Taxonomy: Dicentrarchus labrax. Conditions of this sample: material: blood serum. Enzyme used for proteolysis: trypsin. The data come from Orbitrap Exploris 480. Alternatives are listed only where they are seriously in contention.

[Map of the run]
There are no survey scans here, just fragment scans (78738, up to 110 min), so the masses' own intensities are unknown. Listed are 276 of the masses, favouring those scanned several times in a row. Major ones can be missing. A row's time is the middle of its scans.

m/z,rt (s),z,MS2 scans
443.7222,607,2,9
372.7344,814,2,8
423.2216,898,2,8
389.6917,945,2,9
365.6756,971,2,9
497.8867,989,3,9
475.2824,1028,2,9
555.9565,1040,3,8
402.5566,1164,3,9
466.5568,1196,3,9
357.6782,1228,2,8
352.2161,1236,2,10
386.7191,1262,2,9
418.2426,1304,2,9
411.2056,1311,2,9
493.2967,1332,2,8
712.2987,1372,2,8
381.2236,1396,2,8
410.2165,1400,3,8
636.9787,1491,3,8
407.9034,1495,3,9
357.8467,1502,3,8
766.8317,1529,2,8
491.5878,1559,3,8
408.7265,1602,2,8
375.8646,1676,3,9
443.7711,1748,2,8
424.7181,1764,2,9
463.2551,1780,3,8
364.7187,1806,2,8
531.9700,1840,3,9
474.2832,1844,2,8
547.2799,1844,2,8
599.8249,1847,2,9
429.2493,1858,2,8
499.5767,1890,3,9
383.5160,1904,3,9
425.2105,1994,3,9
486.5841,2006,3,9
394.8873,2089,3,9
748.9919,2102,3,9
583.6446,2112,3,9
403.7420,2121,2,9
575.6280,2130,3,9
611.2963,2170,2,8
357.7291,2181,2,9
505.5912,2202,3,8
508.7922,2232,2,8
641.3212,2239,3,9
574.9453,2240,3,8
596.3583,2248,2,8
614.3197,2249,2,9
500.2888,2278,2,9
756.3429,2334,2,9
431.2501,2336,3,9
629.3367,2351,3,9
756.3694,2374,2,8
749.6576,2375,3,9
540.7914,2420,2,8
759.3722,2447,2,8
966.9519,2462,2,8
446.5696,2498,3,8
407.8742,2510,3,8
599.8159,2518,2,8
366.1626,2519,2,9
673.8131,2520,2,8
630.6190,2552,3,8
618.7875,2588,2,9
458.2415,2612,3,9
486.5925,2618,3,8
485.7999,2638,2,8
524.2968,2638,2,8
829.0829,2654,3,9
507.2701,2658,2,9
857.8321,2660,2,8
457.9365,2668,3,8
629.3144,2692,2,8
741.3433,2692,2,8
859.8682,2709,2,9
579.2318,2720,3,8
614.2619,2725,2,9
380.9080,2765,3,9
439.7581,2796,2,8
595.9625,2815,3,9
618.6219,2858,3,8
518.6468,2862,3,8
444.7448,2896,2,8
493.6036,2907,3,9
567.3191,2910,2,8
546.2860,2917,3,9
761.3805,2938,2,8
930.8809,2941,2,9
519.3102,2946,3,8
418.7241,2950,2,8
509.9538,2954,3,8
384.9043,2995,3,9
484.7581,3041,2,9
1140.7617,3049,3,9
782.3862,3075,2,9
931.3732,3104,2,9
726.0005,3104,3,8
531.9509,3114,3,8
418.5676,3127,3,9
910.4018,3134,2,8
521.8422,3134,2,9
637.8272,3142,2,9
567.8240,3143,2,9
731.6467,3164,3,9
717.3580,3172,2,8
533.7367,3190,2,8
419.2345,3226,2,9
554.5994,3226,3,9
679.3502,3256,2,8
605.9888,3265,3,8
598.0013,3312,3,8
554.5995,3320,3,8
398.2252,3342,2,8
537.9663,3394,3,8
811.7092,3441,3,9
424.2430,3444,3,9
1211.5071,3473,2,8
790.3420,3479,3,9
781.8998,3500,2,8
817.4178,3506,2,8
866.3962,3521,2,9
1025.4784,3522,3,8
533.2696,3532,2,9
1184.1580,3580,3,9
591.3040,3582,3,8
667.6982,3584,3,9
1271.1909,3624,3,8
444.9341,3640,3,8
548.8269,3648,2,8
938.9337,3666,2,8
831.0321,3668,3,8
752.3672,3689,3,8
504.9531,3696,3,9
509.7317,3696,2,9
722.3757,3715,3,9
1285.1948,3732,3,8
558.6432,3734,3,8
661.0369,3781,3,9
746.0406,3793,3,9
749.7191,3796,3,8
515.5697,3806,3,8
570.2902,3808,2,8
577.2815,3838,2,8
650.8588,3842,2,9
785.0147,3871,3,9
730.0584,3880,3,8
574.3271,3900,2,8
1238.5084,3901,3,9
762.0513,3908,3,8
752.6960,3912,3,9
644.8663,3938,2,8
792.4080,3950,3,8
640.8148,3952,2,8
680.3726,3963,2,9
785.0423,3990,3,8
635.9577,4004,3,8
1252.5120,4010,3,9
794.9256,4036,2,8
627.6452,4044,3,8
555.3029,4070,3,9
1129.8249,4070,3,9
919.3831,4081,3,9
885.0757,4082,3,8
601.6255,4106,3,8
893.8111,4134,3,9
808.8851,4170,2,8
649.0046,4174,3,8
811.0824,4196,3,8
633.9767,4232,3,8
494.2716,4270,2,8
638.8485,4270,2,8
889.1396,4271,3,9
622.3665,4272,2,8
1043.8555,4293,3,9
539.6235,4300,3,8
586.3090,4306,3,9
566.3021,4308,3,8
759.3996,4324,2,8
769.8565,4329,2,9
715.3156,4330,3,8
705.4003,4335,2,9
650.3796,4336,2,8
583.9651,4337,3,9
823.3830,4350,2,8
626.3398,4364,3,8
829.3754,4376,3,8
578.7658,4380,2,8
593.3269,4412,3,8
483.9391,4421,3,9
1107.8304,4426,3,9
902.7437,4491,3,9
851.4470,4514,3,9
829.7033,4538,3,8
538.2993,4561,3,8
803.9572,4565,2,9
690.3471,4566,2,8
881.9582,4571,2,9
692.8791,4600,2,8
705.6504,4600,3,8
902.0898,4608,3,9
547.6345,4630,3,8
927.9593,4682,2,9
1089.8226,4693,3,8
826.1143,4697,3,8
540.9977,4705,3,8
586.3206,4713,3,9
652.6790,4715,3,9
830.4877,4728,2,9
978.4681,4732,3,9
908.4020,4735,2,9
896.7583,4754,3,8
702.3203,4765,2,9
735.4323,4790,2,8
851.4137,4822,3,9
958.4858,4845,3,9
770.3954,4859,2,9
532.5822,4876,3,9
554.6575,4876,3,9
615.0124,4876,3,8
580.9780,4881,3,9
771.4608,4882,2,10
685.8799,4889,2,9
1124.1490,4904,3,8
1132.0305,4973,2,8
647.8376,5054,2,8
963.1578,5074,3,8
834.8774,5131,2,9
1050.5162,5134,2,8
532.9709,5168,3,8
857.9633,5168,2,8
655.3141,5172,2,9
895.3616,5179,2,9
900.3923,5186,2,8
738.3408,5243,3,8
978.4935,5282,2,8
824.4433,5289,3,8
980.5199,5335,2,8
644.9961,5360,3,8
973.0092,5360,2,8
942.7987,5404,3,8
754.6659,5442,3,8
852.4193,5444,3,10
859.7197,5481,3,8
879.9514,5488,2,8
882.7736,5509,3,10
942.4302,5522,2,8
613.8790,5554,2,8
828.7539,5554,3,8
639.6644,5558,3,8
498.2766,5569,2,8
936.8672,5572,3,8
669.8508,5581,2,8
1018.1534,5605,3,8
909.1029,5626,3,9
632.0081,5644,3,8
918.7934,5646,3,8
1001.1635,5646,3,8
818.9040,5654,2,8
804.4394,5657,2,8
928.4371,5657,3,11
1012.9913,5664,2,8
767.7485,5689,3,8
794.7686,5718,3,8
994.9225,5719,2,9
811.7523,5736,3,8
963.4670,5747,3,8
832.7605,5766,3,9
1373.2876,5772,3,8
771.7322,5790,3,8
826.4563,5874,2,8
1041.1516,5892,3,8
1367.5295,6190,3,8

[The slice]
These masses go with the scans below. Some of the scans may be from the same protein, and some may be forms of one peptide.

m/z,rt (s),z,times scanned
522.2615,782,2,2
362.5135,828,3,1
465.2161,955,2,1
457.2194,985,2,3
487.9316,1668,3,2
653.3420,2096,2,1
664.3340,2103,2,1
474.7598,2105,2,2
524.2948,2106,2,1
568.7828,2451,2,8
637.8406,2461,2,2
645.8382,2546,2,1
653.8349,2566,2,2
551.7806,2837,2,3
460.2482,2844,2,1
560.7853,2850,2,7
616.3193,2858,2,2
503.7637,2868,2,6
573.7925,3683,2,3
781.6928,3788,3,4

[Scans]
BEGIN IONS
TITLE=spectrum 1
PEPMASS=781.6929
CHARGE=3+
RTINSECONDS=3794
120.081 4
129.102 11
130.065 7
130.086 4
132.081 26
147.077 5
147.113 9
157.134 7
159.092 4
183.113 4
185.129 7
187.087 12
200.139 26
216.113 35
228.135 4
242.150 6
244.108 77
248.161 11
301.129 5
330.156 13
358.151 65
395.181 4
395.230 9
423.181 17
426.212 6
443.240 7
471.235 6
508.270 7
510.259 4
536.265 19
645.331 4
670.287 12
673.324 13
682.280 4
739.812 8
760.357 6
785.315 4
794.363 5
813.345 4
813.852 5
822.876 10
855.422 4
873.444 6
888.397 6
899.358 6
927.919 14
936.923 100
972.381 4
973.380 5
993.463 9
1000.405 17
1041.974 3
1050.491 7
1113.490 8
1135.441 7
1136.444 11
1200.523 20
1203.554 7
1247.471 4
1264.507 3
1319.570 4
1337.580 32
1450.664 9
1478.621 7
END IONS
Call: GWNIPMGHIHSITNDC[Carbamidomethyl]DFTK
Confidence: 99%
Could also be: nothing close
Interpreted peaks: y1+ +K (147.113), y2+ +T (248.161), y3+ +F (395.230), y4+ +D (510.259), y5+ +C[Carbamidomethyl] (670.287), y6+ +D (785.315), y7+ +N (899.358), y8+ +T (1000.405), y9+ +I (1113.490), y10+ +S (1200.523), y11+ +H (1337.580), y12+ +I (1450.664), y13++ +H (794.363), y14++ +G (822.876), y15++ +M (888.397), y16++ +P (936.923), y17++ +I (993.463), y18++ +N (1050.491), b2+ +GW (244.108), b3+ +N (358.151), b4+ +I (471.235), y1-H2O+ (129.102), y1-NH3+ (130.086), y11-H2O+ (1319.570), y16-H2O++ (927.919), y18-NH3++ (1041.974), a2+ (216.113), a3+ (330.156), a4+ (443.240), int NI-CO (200.139), int NI (228.135), int WN (301.129), int PMGH (423.181), int PMGHI (536.265), int PMGHIH (673.324), immonium F (120.081), immonium W (159.092)

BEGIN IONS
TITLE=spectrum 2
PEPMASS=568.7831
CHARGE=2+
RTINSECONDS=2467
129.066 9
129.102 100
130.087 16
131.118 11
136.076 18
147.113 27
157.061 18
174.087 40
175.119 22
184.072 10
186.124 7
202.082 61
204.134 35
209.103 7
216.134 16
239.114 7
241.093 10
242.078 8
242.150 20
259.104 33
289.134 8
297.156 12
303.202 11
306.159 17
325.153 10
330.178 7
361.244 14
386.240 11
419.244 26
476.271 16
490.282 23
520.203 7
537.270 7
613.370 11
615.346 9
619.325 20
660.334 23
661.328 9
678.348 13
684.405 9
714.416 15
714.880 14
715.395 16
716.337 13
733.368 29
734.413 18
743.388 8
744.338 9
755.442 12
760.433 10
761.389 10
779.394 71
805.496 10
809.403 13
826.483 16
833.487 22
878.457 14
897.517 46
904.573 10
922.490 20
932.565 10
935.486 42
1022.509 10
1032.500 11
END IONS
Call: NSGVTW[Oxidation]DTLK
Confidence: 90%
Could also be: nothing close
Interpreted peaks: y1+ +K (147.113), y3+ +TL (361.244), y4+ +D (476.271), y5+ +W[Oxidation] (678.348), y6+ +T (779.394), y7+ +V (878.457), y8+ +G (935.486), y9+ +S (1022.509), b2+ +NS (202.082), b3+ +G (259.104), y1-H2O+ (129.102), y1-NH3+ (130.087), y5-H2O+ (660.334), y6-H2O+ (761.389), b2-H2O+ (184.072), b3-H2O+ (241.093), b3-NH3+ (242.078), a2+ (174.087), int TW[Oxidation]DT (520.203)

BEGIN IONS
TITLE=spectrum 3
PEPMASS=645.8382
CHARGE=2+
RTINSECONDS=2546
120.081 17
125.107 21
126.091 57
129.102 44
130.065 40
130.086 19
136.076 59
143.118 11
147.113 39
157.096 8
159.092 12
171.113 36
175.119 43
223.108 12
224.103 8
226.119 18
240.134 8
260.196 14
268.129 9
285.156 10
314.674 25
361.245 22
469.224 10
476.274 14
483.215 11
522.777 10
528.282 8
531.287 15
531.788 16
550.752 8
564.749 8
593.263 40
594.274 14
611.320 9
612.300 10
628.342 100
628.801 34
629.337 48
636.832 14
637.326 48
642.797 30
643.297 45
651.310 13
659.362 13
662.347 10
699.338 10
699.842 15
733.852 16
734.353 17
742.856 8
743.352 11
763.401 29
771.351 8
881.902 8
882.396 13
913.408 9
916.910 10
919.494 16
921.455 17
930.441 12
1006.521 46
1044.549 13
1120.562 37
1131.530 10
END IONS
Compared with scan 2, this peptide measures about 154.11 Da heavier. The peaks in common include that scan's y1+, y3+ and y4+.
Call: [Acetyl]-KNSGVTWDTLK
Confidence: 90%
Could also be: nothing close
Interpreted peaks: y1+ +K (147.113), y2+ +L (260.196), y3+ +T (361.245), y4+ +D (476.274), y5+ +W (662.347), y6+ +T (763.401), y8+ +GV (919.494), y9+ +S (1006.521), y10+ +N (1120.562), b1+ +[Acetyl]-K (171.113), b2+ +N (285.156), b5+ +SGV (528.282), b8+ +TWD (930.441), y1-H2O+ (129.102), y1-NH3+ (130.086), b2-NH3+ (268.129), b6-H2O+ (611.320), b6-NH3+ (612.300), b8-NH3+ (913.408), a1+ (143.118), precursor-H2O++ (636.832), precursor-NH3++ (637.326), immonium W (159.092)

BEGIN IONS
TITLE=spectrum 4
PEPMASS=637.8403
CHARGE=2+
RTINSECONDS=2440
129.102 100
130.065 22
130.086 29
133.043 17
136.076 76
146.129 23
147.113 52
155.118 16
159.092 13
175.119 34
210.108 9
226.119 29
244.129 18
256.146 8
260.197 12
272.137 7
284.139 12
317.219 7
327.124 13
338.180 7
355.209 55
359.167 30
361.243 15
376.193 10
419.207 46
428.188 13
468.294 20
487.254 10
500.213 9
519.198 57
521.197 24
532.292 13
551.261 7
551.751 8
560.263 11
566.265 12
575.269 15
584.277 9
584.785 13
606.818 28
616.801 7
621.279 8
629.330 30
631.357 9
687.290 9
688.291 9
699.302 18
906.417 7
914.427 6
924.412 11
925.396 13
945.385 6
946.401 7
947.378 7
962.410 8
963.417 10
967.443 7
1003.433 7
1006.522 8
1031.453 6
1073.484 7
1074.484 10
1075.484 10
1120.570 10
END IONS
Compared with scan 3, the neutral mass is about 16.00 Da lighter. Shared peaks include that scan's y1+, y2+, y3+, y9+ and y10+. Shifted by that mass: scan 3's b1+ to 155.118.
Call: [Delta:H(2)C(2)]-KNSGVTWDTLK
Confidence: 90%
Could also be: nothing close
Interpreted peaks: y1+ +K (147.113), y2+ +L (260.197), y3+ +T (361.243), y9+ (1006.522), y10+ +N (1120.570), b1+ +[Delta:H(2)C(2)]-K (155.118), y1-H2O+ (129.102), y1-NH3+ (130.086), b3-H2O+ (338.180), precursor-NH3++ (629.330), immonium W (159.092)

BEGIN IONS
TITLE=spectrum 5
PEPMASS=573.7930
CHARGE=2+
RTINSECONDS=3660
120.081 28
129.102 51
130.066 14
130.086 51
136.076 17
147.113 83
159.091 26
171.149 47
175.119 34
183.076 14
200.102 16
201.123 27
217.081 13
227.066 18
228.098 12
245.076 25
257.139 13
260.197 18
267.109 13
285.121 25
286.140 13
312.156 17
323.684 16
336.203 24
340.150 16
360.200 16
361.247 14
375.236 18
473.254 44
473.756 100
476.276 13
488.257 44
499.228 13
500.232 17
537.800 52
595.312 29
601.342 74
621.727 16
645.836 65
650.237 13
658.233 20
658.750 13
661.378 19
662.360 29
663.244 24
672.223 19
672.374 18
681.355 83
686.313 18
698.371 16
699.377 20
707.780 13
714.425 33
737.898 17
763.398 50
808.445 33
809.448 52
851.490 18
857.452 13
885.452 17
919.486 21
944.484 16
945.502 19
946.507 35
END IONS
Relative to scan 4, the neutral mass is about 128.09 Da lighter. The peaks in common include scan 4's y1+, y2+ and y3+.
Call: [Delta:H(2)C(2)]-NSGVTWDTLK
Confidence: 85%
Could also be: none of these - 15%
Interpreted peaks: y1+ +K (147.113), y2+ +L (260.197), y3+ +T (361.247), y4+ +D (476.276), y5+ +W (662.360), y6+ +T (763.398), y8+ +GV (919.486), b2+ +[Delta:H(2)C(2)]-NS (228.098), b3+ +G (285.121), y1-H2O+ (129.102), y1-NH3+ (130.086), b3-H2O+ (267.109), a2+ (200.102), immonium W (159.091)

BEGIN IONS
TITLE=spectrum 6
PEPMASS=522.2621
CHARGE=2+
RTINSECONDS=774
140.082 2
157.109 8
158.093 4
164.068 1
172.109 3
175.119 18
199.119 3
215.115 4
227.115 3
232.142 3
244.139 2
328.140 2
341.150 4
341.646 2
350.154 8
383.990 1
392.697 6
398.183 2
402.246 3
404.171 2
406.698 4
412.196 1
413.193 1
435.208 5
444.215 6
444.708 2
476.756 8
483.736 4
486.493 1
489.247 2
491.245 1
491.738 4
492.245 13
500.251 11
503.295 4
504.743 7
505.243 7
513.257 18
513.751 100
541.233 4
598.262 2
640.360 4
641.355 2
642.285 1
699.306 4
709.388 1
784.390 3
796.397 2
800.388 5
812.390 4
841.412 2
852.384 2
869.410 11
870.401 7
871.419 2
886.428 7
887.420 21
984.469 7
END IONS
Call: RSC[Carbamidomethyl]HTGLGR
Confidence: 99%
Could also be: nothing close
Interpreted peaks: y1+ +R (175.119), y2+ +G (232.142), y4+ +GL (402.246), y5+ +T (503.295), y6+ +H (640.360), y7+ +C[Carbamidomethyl] (800.388), y8+ +S (887.420), y8++ (444.215), b2+ +RS (244.139), b3+ +C[Carbamidomethyl] (404.171), b4+ +H (541.233), b5+ +T (642.285), b6+ +G (699.306), b6++ (350.154), b7+ +L (812.390), b7++ (406.698), b8+ +G (869.410), b8++ (435.208), y1-H2O+ (157.109), y1-NH3+ (158.093), y2-NH3+ (215.115), y8-NH3+ (870.401), b2-NH3+ (227.115), b6-H2O++ (341.150), b6-NH3++ (341.646), b7-NH3++ (398.183), b8-NH3+ (852.384), a7+ (784.390), a8+ (841.412), precursor-H2O++ (513.257), precursor-NH3++ (513.751)

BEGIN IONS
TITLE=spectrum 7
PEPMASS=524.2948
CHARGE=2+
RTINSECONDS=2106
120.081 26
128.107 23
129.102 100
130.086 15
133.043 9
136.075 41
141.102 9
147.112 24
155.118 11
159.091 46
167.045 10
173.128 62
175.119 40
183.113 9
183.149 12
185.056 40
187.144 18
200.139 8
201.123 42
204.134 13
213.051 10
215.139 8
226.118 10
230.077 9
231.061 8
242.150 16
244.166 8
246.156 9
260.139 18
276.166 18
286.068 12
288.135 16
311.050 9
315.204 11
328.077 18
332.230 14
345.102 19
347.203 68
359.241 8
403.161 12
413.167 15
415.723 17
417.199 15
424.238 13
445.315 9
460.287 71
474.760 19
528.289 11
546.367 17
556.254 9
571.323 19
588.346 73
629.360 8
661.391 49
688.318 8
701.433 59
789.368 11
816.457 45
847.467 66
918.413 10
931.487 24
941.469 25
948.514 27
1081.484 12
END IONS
Call: VTWDTLKGK
Confidence: 99%
Could also be: nothing close
Interpreted peaks: y1+ +K (147.112), y2+ +G (204.134), y3+ +K (332.230), y4+ +L (445.315), y5+ +T (546.367), y6+ +D (661.391), y7+ +W (847.467), y7++ (424.238), y8+ +T (948.514), y8++ (474.760), b2+ +VT (201.123), y1-H2O+ (129.102), y1-NH3+ (130.086), y3-NH3+ (315.204), y7-NH3++ (415.723), y8-NH3+ (931.487), b2-H2O+ (183.113), a2+ (173.128), int TWD (403.161), immonium W (159.091)

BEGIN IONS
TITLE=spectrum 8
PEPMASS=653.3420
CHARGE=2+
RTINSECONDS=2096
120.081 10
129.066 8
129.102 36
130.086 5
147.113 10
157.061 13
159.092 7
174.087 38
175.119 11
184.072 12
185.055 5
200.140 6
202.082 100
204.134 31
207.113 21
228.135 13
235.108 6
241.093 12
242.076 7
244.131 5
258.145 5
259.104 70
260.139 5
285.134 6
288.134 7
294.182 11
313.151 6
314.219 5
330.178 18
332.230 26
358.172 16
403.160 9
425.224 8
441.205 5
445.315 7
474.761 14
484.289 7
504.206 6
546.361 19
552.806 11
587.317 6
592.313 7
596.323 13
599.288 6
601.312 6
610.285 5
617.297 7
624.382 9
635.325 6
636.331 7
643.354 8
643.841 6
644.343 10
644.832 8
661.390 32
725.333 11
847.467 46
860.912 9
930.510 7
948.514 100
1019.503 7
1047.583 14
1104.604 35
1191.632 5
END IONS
Against scan 7, this peptide measures about 258.09 Da heavier. The peaks in common include that scan's y2+, y3+, y4+, y5+, y6+, y7+, y8+ and y8++.
Call: NSGVTWDTLKGK
Confidence: 99%
Could also be: nothing close
Interpreted peaks: y1+ +K (147.113), y2+ +G (204.134), y3+ +K (332.230), y4+ +L (445.315), y5+ +T (546.361), y6+ +D (661.390), y7+ +W (847.467), y8+ +T (948.514), y8++ (474.761), y9+ +V (1047.583), y10+ +G (1104.604), y10++ (552.806), y11+ +S (1191.632), y11++ (596.323), b2+ +NS (202.082), b3+ +G (259.104), b4+ +V (358.172), y1-H2O+ (129.102), y1-NH3+ (130.086), y3-H2O+ (314.219), y8-H2O+ (930.510), y11-H2O++ (587.317), b2-H2O+ (184.072), b2-NH3+ (185.055), b3-H2O+ (241.093), b3-NH3+ (242.076), b5-H2O+ (441.205), a2+ (174.087), a4+ (330.178), precursor-H2O++ (644.343), precursor-NH3++ (644.832), int SGV (244.131), int GVT (258.145), int TW-CO (260.139), int TW (288.134), int TWD (403.160), int TWDT (504.206), immonium W (159.092)

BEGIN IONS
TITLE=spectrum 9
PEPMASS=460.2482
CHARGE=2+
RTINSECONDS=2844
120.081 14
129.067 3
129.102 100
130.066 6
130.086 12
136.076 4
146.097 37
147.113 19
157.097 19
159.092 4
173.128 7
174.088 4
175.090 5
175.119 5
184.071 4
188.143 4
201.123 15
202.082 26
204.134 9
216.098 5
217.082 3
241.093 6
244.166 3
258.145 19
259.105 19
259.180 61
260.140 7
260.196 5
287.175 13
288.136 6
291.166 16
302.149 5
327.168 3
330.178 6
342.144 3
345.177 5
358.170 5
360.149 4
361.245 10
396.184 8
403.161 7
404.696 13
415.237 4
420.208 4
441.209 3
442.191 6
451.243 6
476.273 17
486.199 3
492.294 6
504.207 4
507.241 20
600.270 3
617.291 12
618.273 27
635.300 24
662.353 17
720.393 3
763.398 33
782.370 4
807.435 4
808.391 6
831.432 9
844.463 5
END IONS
Relative to scan 2, the neutral mass is about 217.07 Da lighter. Recurring here: scan 2's y1+, y3+ and y4+.
Call: GVTWDTLK
Confidence: 99%
Could also be: nothing close
Interpreted peaks: y1+ +K (147.113), y2+ +L (260.196), y3+ +T (361.245), y4+ +D (476.273), y5+ +W (662.353), y6+ +T (763.398), b2+ +GV (157.097), b3+ +T (258.145), y1-NH3+ (130.086), y7-H2O+ (844.463), a2+ (129.102), precursor-H2O++ (451.243), int TWD (403.161), int TWDT (504.207), immonium W (159.092)

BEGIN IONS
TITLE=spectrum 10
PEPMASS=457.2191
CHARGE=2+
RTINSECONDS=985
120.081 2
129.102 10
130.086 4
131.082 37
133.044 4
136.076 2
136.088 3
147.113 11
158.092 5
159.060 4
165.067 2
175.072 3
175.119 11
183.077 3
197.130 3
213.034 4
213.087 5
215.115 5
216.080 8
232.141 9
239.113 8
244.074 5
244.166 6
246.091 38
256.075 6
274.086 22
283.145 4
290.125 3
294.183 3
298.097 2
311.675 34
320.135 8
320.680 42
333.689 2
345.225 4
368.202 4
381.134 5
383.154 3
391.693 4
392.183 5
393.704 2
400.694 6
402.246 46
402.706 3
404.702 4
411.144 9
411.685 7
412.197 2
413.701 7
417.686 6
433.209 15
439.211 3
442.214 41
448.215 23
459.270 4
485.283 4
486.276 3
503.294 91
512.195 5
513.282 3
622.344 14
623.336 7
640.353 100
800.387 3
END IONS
Compared with scan 6, this peptide measures about 130.09 Da lighter. Shared peaks include scan 6's y1+, y2+, y4+, y5+, y6+ and y7+. Moved by the same mass: scan 6's b3+ to 274.086 (b2+ here), b4+ to 411.144 (b3+ here), b5+ to 512.195 (b4+ here).
Call: [Delta:H(2)C(2)]-SC[Carbamidomethyl]HTGLGR
Confidence: 90%
Could also be: nothing close
Interpreted peaks: y1+ +R (175.119), y2+ +G (232.141), y3+ +L (345.225), y4+ +G (402.246), y5+ +T (503.294), y6+ +H (640.353), y6++ (320.680), y7+ +C[Carbamidomethyl] (800.387), y7++ (400.694), b2+ +[Delta:H(2)C(2)]-SC[Carbamidomethyl] (274.086), b3+ +H (411.144), b4+ +T (512.195), y1-NH3+ (158.092), y2-NH3+ (215.115), y5-H2O+ (485.283), y6-H2O+ (622.344), y6-H2O++ (311.675), y7-H2O++ (391.693), y7-NH3++ (392.183), b2-H2O+ (256.075), a2+ (246.091), a3+ (383.154), precursor-H2O++ (448.215), int HT (239.113), int C[Carbamidomethyl]H (298.097), immonium C(cam) (133.044)

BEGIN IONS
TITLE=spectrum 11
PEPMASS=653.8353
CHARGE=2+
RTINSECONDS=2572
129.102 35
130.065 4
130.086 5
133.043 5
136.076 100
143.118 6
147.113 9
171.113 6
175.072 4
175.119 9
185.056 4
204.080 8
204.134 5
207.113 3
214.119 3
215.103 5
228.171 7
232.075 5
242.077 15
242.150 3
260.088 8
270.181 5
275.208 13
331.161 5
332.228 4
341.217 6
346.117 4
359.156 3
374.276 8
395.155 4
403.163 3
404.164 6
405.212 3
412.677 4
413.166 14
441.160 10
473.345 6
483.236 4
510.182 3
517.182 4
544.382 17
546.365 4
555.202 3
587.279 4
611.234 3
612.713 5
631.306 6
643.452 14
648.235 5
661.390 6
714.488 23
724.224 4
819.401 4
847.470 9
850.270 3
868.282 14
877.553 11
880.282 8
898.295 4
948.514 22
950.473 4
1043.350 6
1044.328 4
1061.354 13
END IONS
Against scan 8, this peptide measures about 0.99 Da heavier. Recurring here: scan 8's y1+, y2+, y3+, y5+, y6+, y7+ and y8+. Shifted by that mass: that scan's b3+ to 260.088, b4+ to 359.156.
Call: N[Deamidated]SGVTWDTLKGK
Confidence: 98%
Could also be: nothing close
Interpreted peaks: y1+ +K (147.113), y2+ +G (204.134), y3+ +K (332.228), y5+ +TL (546.365), y6+ +D (661.390), y7+ +W (847.470), y8+ +T (948.514), b3+ +N[Deamidated]SG (260.088), b4+ +V (359.156), y1-H2O+ (129.102), y1-NH3+ (130.086), b2-H2O+ (185.056), b3-H2O+ (242.077), a2+ (175.072), a4+ (331.161)

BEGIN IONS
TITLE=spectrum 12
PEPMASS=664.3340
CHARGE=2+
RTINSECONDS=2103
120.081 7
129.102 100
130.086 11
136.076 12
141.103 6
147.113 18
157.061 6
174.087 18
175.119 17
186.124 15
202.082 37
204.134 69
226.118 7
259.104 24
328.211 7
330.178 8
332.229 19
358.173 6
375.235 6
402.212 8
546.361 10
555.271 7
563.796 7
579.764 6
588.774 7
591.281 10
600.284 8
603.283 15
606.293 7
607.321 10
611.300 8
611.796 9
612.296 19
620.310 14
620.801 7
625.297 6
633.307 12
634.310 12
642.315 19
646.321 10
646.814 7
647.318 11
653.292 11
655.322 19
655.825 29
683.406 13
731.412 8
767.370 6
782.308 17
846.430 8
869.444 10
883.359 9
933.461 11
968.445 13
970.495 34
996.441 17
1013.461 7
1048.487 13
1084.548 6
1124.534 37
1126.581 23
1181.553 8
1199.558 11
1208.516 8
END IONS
Against scan 8, this peptide measures about 21.98 Da heavier. The peaks in common include scan 8's b2+, b3+, b4+, y1+, y2+, y3+ and y5+. Moved by the same mass, divided by the ion's charge: scan 8's y7+ to 869.444, y8+ to 970.495, y10+ to 1126.581, y10++ to 563.796.
Call: NSGVTWDTLKGK and a sodium ion in place of a proton (+21.982 Da), position not fixed by the fragments
Confidence: 90%
Could also be: nothing close
Interpreted peaks: y1+ +K (147.113), y2+ +G (204.134), y3+ +K (332.229), y5+ +TL (546.361), y7+ +WD[Cation:Na] (869.444), y8+ +T (970.495), y10+ +GV (1126.581), y10++ (563.796), b2+ +NS (202.082), b3+ +G (259.104), b4+ +V (358.173), b7+ +TWD[Cation:Na] (782.308), b8+ +T (883.359), b9+ +L (996.441), b10+ +K (1124.534), b11+ +G (1181.553), b11++ (591.281), y1-H2O+ (129.102), y1-NH3+ (130.086), y2-H2O+ (186.124), a2+ (174.087), a4+ (330.178), a9+ (968.445), precursor-H2O++ (655.322), precursor-NH3++ (655.825)

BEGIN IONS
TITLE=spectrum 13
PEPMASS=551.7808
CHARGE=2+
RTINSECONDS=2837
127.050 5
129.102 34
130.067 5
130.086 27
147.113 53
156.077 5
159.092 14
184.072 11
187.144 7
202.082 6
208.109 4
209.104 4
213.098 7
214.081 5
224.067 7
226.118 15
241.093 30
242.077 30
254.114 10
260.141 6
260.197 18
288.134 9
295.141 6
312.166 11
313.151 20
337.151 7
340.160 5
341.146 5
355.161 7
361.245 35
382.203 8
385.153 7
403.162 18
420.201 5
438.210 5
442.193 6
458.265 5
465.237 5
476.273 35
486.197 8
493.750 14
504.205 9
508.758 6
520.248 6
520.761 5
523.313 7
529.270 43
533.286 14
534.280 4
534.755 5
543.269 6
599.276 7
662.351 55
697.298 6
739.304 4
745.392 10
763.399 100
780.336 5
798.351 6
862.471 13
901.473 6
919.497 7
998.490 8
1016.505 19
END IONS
Relative to scan 2, this peptide measures about 34.00 Da lighter. The peaks in common include that scan's y1+, y3+ and y4+.
Call: NS[Dehydrated]GVTWDTLK
Confidence: 75%
Could also be: none of these - 25%
Interpreted peaks: y1+ +K (147.113), y2+ +L (260.197), y3+ +T (361.245), y4+ +D (476.273), y5+ +W (662.351), y6+ +T (763.399), y6++ (382.203), y7+ +V (862.471), y8+ +G (919.497), b2+ +NS[Dehydrated] (184.072), b3+ +G (241.093), b4+ +V (340.160), y1-H2O+ (129.102), y1-NH3+ (130.086), y4-H2O+ (458.265), y6-H2O+ (745.392), y8-H2O+ (901.473), b3-NH3+ (224.067), a2+ (156.077), a3+ (213.098), a4+ (312.166), precursor-NH3++ (543.269), int S[Dehydrated]G (127.050), int S[Dehydrated]GV-H2O (208.109), int S[Dehydrated]GV (226.118), int TW-CO (260.141), int TW (288.134), int TWD-H2O (385.153), int TWD (403.162), immonium W (159.092)

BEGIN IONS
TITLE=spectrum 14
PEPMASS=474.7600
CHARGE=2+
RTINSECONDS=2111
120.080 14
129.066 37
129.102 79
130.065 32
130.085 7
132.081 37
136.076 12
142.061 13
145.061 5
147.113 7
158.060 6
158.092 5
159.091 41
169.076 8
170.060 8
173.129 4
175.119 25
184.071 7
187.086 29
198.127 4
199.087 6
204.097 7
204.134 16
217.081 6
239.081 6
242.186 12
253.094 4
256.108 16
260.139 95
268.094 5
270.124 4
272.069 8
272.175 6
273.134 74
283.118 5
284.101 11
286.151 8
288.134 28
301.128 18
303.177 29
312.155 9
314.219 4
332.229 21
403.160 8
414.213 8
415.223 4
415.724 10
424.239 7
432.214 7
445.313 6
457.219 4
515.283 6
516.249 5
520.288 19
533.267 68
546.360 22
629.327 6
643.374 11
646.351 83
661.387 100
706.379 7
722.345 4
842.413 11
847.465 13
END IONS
Relative to scan 7, this peptide measures about 99.07 Da lighter. Recurring here: that scan's y1+, y2+, y3+, y4+, y5+, y6+, y7+ and y7++.
Call: TWDTLKGK
Confidence: 99%
Could also be: nothing close
Interpreted peaks: y1+ +K (147.113), y2+ +G (204.134), y3+ +K (332.229), y4+ +L (445.313), y5+ +T (546.360), y6+ +D (661.387), y7+ +W (847.465), y7++ (424.239), b2+ +TW (288.134), b3+ +D (403.160), y1-H2O+ (129.102), y1-NH3+ (130.085), y3-H2O+ (314.219), y6-H2O+ (643.374), y7-NH3++ (415.724), b2-H2O+ (270.124), a2+ (260.139), int WDTL (516.249), immonium W (159.091)

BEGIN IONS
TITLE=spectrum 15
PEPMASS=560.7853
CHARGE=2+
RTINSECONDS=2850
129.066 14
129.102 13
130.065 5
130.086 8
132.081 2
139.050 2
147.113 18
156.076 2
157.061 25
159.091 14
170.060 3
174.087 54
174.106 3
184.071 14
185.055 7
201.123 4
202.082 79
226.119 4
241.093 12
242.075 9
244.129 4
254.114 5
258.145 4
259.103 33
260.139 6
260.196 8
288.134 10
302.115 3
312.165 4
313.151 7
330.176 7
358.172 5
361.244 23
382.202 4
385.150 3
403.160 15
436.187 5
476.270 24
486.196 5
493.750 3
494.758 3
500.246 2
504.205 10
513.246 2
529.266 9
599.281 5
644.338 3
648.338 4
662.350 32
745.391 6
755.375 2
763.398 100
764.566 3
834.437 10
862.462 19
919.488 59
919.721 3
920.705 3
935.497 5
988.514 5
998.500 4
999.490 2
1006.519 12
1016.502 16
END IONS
Compared with scan 2, this peptide measures about 16.00 Da lighter. The peaks in common include that scan's b2+, b3+, y1+, y3+ and y4+. Shifted by that mass: that scan's y5+ to 662.350, y6+ to 763.398, y7+ to 862.462, y8+ to 919.488, y9+ to 1006.519.
Call: NSGVTWDTLK
Confidence: 99%
Could also be: nothing close
Interpreted peaks: y1+ +K (147.113), y2+ +L (260.196), y3+ +T (361.244), y4+ +D (476.270), y5+ +W (662.350), y6+ +T (763.398), y6++ (382.202), y7+ +V (862.462), y8+ +G (919.488), y9+ +S (1006.519), b2+ +NS (202.082), b3+ +G (259.103), b4+ +V (358.172), y1-H2O+ (129.102), y1-NH3+ (130.086), y5-H2O+ (644.338), y6-H2O+ (745.391), y9-H2O+ (988.514), y9-H2O++ (494.758), b2-H2O+ (184.071), b2-NH3+ (185.055), b3-H2O+ (241.093), b3-NH3+ (242.075), a2+ (174.087), a4+ (330.176), int VT (201.123), int SGV-H2O (226.119), int SGV (244.129), int GVT (258.145), int TW-CO (260.139), int TW (288.134), int WD (302.115), int TWD-H2O (385.150), int TWD (403.160), int TWDT (504.205), immonium W (159.091)

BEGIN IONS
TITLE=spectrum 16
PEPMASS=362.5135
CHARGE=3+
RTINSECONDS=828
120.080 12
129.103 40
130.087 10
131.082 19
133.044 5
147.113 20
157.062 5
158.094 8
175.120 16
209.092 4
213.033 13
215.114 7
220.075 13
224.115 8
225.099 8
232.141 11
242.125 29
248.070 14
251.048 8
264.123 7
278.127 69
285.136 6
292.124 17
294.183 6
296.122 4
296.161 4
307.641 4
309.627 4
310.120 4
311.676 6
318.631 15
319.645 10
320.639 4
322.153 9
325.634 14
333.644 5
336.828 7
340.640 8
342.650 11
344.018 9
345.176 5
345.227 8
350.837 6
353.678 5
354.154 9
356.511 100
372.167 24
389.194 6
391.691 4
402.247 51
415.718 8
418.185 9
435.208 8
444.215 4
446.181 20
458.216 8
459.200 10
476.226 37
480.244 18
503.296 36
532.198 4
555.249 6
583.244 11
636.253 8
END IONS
Relative to scan 6, the neutral mass is about 42.01 Da heavier. Recurring here: that scan's y1+, y2+, y4+, y5+ and y8++. Shifted by that mass: scan 6's b3+ to 446.181, b4+ to 583.244.
Call: [Acetyl]-RSC[Carbamidomethyl]HTGLGR
Confidence: 80%
Could also be: none of these - 20%
Interpreted peaks: y1+ +R (175.120), y2+ +G (232.141), y3+ +L (345.227), y4+ +G (402.247), y5+ +T (503.296), y8++ +SC[Carbamidomethyl]H (444.215), b3+ +[Acetyl]-RSC[Carbamidomethyl] (446.181), b4+ +H (583.244), b4++ (292.124), b5++ +T (342.650), y1-NH3+ (158.094), y2-NH3+ (215.114), y6-H2O++ (311.676), y7-H2O++ (391.691), y8-H2O++ (435.208), b5-H2O++ (333.644), a3+ (418.185), a4+ (555.249), precursor-H2O+++ (356.511), immonium C(cam) (133.044)

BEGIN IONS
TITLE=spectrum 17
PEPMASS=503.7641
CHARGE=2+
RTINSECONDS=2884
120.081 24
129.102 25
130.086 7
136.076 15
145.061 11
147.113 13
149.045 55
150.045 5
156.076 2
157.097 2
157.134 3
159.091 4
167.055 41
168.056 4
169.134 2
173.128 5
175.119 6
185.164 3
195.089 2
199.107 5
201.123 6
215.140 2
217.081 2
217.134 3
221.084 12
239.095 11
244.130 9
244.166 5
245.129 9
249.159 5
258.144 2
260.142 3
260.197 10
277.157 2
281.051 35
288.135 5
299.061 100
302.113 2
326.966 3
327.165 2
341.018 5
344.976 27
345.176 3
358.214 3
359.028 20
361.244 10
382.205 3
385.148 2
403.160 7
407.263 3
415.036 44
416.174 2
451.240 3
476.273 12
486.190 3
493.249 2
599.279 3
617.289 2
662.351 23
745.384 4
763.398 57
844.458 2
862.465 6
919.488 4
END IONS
Relative to scan 9, this peptide measures about 87.03 Da heavier. Recurring here: scan 9's y1+, y2+, y3+, y4+, y5+ and y6+. Moved by the same mass: scan 9's b2+ to 244.130 (b3+ here), b3+ to 345.176 (b4+ here).
Call: SGVTWDTLK
Confidence: 99%
Could also be: nothing close
Interpreted peaks: y1+ +K (147.113), y2+ +L (260.197), y3+ +T (361.244), y4+ +D (476.273), y5+ +W (662.351), y6+ +T (763.398), y6++ (382.205), y7+ +V (862.465), y8+ +G (919.488), b2+ +SG (145.061), b3+ +V (244.130), b4+ +T (345.176), y1-H2O+ (129.102), y1-NH3+ (130.086), y6-H2O+ (745.384), y7-H2O+ (844.458), y8-H2O++ (451.240), b4-H2O+ (327.165), int GVT (258.144), int TWD-H2O (385.148), int TWD (403.160), immonium W (159.091)

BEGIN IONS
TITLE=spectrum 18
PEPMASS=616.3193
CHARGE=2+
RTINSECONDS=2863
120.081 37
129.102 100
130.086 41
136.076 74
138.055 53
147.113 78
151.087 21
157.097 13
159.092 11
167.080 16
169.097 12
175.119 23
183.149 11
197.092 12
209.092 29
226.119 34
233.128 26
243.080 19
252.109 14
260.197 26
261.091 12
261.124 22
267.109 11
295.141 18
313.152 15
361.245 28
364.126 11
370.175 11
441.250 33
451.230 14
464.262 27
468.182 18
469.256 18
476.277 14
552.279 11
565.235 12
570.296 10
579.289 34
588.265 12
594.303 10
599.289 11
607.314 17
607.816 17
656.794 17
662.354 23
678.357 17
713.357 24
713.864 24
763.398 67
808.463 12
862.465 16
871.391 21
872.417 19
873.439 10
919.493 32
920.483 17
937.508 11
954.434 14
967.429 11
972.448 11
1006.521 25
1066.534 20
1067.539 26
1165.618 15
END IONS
Relative to scan 4, this peptide measures about 43.04 Da lighter. Recurring here: that scan's y1+, y2+, y3+ and y9+.
Call: KN[Ammonia-loss]SGVTWDTLK
Confidence: 75%
Could also be: none of these - 25%
Interpreted peaks: y1+ +K (147.113), y2+ +L (260.197), y3+ +T (361.245), y4+ +D (476.277), y5+ +W (662.354), y6+ +T (763.398), y7+ +V (862.465), y8+ +G (919.493), y9+ +S (1006.521), y10++ +N[Ammonia-loss] (552.279), b2+ +KN[Ammonia-loss] (226.119), b3+ +S (313.152), b4+ +G (370.175), b6+ +VT (570.296), b8+ +WD (871.391), b9+ +T (972.448), y1-H2O+ (129.102), y1-NH3+ (130.086), b2-NH3+ (209.092), b3-H2O+ (295.141), b5-H2O+ (451.230), b9-H2O+ (954.434), precursor-H2O++ (607.314), precursor-NH3++ (607.816), immonium W (159.092)

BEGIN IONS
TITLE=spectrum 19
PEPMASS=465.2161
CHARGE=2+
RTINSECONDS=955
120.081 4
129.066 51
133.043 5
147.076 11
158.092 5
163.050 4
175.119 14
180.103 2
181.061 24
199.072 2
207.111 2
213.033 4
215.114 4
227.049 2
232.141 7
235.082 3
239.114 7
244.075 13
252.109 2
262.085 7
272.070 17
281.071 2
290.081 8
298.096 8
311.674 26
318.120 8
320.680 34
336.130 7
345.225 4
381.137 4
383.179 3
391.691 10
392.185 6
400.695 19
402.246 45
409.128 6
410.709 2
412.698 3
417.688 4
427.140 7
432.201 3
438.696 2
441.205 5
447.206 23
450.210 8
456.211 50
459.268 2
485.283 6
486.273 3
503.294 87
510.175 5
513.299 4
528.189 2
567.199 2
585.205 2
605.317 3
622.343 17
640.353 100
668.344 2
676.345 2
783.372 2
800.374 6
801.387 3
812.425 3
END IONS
Compared with scan 10, the neutral mass is about 15.99 Da heavier. Shared peaks include scan 10's y1+, y2+, y3+, y4+, y5+, y6+, y6++ and y7++. Shifted by that mass: that scan's b2+ to 290.081, b3+ to 427.140, b4+ to 528.189.
Call: [Acetyl]-SC[Carbamidomethyl]HTGLGR
Confidence: 90%
Could also be: nothing close
Interpreted peaks: y1+ +R (175.119), y2+ +G (232.141), y3+ +L (345.225), y4+ +G (402.246), y5+ +T (503.294), y6+ +H (640.353), y6++ (320.680), y7++ +C[Carbamidomethyl] (400.695), b2+ +[Acetyl]-SC[Carbamidomethyl] (290.081), b3+ +H (427.140), b4+ +T (528.189), b5+ +G (585.205), y1-NH3+ (158.092), y2-NH3+ (215.114), y5-H2O+ (485.283), y6-H2O+ (622.343), y6-H2O++ (311.674), y7-H2O++ (391.691), y7-NH3++ (392.185), b2-H2O+ (272.070), b3-H2O+ (409.128), b4-H2O+ (510.175), b5-H2O+ (567.199), a2+ (262.085), precursor-H2O++ (456.211), int HT (239.114), int C[Carbamidomethyl]H (298.096), immonium C(cam) (133.043)

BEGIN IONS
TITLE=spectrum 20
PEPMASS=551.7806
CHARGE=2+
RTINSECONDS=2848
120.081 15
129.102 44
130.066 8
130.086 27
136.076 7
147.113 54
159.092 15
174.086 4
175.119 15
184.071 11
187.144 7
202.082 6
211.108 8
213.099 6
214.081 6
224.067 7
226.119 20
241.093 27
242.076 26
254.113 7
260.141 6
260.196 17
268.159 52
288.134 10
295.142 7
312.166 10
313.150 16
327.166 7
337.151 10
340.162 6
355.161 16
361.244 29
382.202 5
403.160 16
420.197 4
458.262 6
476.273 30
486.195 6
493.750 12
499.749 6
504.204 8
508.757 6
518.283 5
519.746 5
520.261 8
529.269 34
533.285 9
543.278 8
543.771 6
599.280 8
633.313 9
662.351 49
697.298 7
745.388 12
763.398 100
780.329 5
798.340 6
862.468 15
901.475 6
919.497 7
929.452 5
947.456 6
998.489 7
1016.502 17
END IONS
Compared with scan 15, the neutral mass is about 18.01 Da lighter. Shared peaks include that scan's y1+, y2+, y3+, y4+, y5+, y6+, y6++ and y7+. Moved by the same mass: that scan's b2+ to 184.071, b3+ to 241.093, b4+ to 340.162.
Call: NS[Dehydrated]GVTWDTLK
Confidence: 75%
Could also be: none of these - 25%
Interpreted peaks: y1+ +K (147.113), y2+ +L (260.196), y3+ +T (361.244), y4+ +D (476.273), y5+ +W (662.351), y6+ +T (763.398), y6++ (382.202), y7+ +V (862.468), b2+ +NS[Dehydrated] (184.071), b3+ +G (241.093), b4+ +V (340.162), y1-H2O+ (129.102), y1-NH3+ (130.086), y4-H2O+ (458.262), y6-H2O+ (745.388), y8-H2O+ (901.475), b3-NH3+ (224.067), a3+ (213.099), a4+ (312.166), int S[Dehydrated]GV (226.119), int TW-CO (260.141), int TW (288.134), int S[Dehydrated]GVT (327.166), int TWD (403.160), immonium W (159.092)

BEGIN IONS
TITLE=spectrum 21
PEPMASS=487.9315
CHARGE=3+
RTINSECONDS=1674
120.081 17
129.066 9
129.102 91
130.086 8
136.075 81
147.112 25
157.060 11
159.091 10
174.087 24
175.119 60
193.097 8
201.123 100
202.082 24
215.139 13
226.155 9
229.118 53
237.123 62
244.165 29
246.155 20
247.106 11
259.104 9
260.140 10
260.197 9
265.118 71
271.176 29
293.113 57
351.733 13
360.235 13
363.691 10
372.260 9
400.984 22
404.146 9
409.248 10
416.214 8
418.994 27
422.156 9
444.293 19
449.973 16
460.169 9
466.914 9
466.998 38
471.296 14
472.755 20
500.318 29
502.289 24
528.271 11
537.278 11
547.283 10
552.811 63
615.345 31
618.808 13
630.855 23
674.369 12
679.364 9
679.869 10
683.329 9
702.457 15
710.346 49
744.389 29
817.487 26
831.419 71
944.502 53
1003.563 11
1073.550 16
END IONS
Against scan 8, the neutral mass is about 156.10 Da heavier. Shared peaks include scan 8's b2+ and b3+. Moved by the same mass, divided by the ion's charge: that scan's y2+ to 360.235 (y3+ here), y5+ to 702.457 (y6+ here), y6+ to 817.487 (y7+ here), y7+ to 1003.563 (y8+ here), y8++ to 552.811 (y9++ here).
Call: NSGVTWDTLKGKR
Confidence: 99%
Could also be: nothing close
Interpreted peaks: y1+ +R (175.119), y3+ +GK (360.235), y6+ +TLK (702.457), y6++ (351.733), y7+ +D (817.487), y7++ (409.248), y8+ +W (1003.563), y8++ (502.289), y9++ +T (552.811), y11++ +GV (630.855), y12++ +S (674.369), b2+ +NS (202.082), b3+ +G (259.104), a2+ (174.087), immonium W (159.091)
Probably mixed in: VEYELSEDGAKPK (3+), giving y1+ (147.112), b2+ (229.118), y2+ (244.165), y3+ (372.260), y5+ (500.318), y6+ (615.345), y7+ (744.389), y8+ (831.419), y9+ (944.502), y10+ (1073.550)

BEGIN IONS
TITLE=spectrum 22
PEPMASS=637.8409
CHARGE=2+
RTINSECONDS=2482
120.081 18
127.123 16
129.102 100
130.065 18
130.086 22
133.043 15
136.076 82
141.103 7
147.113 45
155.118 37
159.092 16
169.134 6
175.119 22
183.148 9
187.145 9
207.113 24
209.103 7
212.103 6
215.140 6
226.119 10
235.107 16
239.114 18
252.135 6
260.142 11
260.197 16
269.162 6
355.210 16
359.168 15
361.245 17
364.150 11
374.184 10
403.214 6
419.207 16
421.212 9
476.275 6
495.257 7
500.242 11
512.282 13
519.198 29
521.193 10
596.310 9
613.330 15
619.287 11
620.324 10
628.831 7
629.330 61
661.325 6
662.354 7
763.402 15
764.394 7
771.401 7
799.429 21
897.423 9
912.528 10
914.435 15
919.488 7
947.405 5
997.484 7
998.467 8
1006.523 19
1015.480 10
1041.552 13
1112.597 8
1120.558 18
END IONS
The same precursor as scan 4. Recurring here: that scan's b1+, y1+, y2+, y3+, y9+ and y10+.
Call: [Delta:H(2)C(2)]-KNSGVTWDTLK
Confidence: 90%
Could also be: nothing close
Interpreted peaks: y1+ +K (147.113), y2+ +L (260.197), y3+ +T (361.245), y4+ +D (476.275), y5+ +W (662.354), y6+ +T (763.402), y8+ +GV (919.488), y9+ +S (1006.523), y10+ +N (1120.558), b1+ +[Delta:H(2)C(2)]-K (155.118), b2+ +N (269.162), b5+ +SGV (512.282), b6+ +T (613.330), b8+ +WD (914.435), b9+ +T (1015.480), y1-H2O+ (129.102), y1-NH3+ (130.086), b2-NH3+ (252.135), b5-NH3+ (495.257), b6-NH3+ (596.310), b8-NH3+ (897.423), b9-H2O+ (997.484), b9-NH3+ (998.467), a1+ (127.123), precursor-H2O++ (628.831), precursor-NH3++ (629.330), int TL-CO (187.145), int TL (215.140), immonium W (159.092)

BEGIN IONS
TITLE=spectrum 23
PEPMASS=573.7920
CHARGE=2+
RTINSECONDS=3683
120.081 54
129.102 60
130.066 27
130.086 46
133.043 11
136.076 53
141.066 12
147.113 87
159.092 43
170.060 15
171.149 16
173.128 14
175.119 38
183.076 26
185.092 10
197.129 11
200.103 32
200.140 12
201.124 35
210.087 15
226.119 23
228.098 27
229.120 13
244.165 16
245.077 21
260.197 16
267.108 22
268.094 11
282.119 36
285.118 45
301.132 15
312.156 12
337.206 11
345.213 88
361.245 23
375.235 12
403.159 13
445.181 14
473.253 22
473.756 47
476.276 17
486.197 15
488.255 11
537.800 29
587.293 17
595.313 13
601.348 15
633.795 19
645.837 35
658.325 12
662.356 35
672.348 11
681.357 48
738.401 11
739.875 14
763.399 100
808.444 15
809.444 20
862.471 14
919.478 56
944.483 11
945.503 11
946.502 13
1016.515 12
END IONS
Same precursor as scan 5 and at about the same time. Shared peaks include scan 5's b2+, b3+, y1+, y2+, y3+, y4+, y5+ and y6+.
Call: [Delta:H(2)C(2)]-NSGVTWDTLK
Confidence: 85%
Could also be: none of these - 15%
Interpreted peaks: y1+ +K (147.113), y2+ +L (260.197), y3+ +T (361.245), y4+ +D (476.276), y5+ +W (662.356), y6+ +T (763.399), y7+ +V (862.471), b1+ +[Delta:H(2)C(2)]-N (141.066), b2+ +S (228.098), b3+ +G (285.118), y1-H2O+ (129.102), y1-NH3+ (130.086), b2-H2O+ (210.087), b3-H2O+ (267.108), b3-NH3+ (268.094), a2+ (200.103), int TWD (403.159), immonium W (159.092)

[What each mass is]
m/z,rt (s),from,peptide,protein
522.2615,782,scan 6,RSC[Carbamidomethyl]HTGLGR,Serotransferrin (A0A8C4EEN9)
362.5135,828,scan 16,[Acetyl]-RSC[Carbamidomethyl]HTGLGR (uncertain),"Serotransferrin (A0A8C4EEN9), if the peptide is right"
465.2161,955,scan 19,[Acetyl]-SC[Carbamidomethyl]HTGLGR,Serotransferrin (A0A8C4EEN9)
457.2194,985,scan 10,[Delta:H(2)C(2)]-SC[Carbamidomethyl]HTGLGR,Serotransferrin (A0A8C4EEN9)
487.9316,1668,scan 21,NSGVTWDTLKGKR,Serotransferrin (A0A8C4EEN9)
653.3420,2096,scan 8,NSGVTWDTLKGK,Serotransferrin (A0A8C4EEN9)
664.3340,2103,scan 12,"NSGVTWDTLKGK and a sodium ion in place of a proton (+21.982 Da), position not fixed by the fragments",Serotransferrin (A0A8C4EEN9)
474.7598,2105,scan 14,TWDTLKGK,Serotransferrin (A0A8C4EEN9)
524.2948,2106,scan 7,VTWDTLKGK,Serotransferrin (A0A8C4EEN9)
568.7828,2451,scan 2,NSGVTW[Oxidation]DTLK,Serotransferrin (A0A8C4EEN9)
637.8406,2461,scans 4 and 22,[Delta:H(2)C(2)]-KNSGVTWDTLK,Serotransferrin (A0A8C4EEN9)
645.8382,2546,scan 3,[Acetyl]-KNSGVTWDTLK,Serotransferrin (A0A8C4EEN9)
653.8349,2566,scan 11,N[Deamidated]SGVTWDTLKGK,Serotransferrin (A0A8C4EEN9)
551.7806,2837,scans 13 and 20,NS[Dehydrated]GVTWDTLK (uncertain),"Serotransferrin (A0A8C4EEN9), if the peptide is right"
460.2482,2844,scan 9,GVTWDTLK,Serotransferrin (A0A8C4EEN9)
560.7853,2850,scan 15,NSGVTWDTLK,Serotransferrin (A0A8C4EEN9)
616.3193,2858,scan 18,KN[Ammonia-loss]SGVTWDTLK (uncertain),"Serotransferrin (A0A8C4EEN9), if the peptide is right"
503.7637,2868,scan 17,SGVTWDTLK,Serotransferrin (A0A8C4EEN9)
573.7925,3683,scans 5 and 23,[Delta:H(2)C(2)]-NSGVTWDTLK,Serotransferrin (A0A8C4EEN9)
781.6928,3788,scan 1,GWNIPMGHIHSITNDC[Carbamidomethyl]DFTK,Serotransferrin (A0A8C4EEN9)

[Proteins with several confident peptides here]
- Scans 1, 2, 3, 4, 5, 6, 7, 8, 9, 10, 11, 12, 14, 15, 17, 19, 21, 22 and 23: 11 peptides of Serotransferrin (A0A8C4EEN9). These scans cover residues 431-452 and 455-474 of its 685 residues. Scans 13, 16, 18 and 20 may belong here too.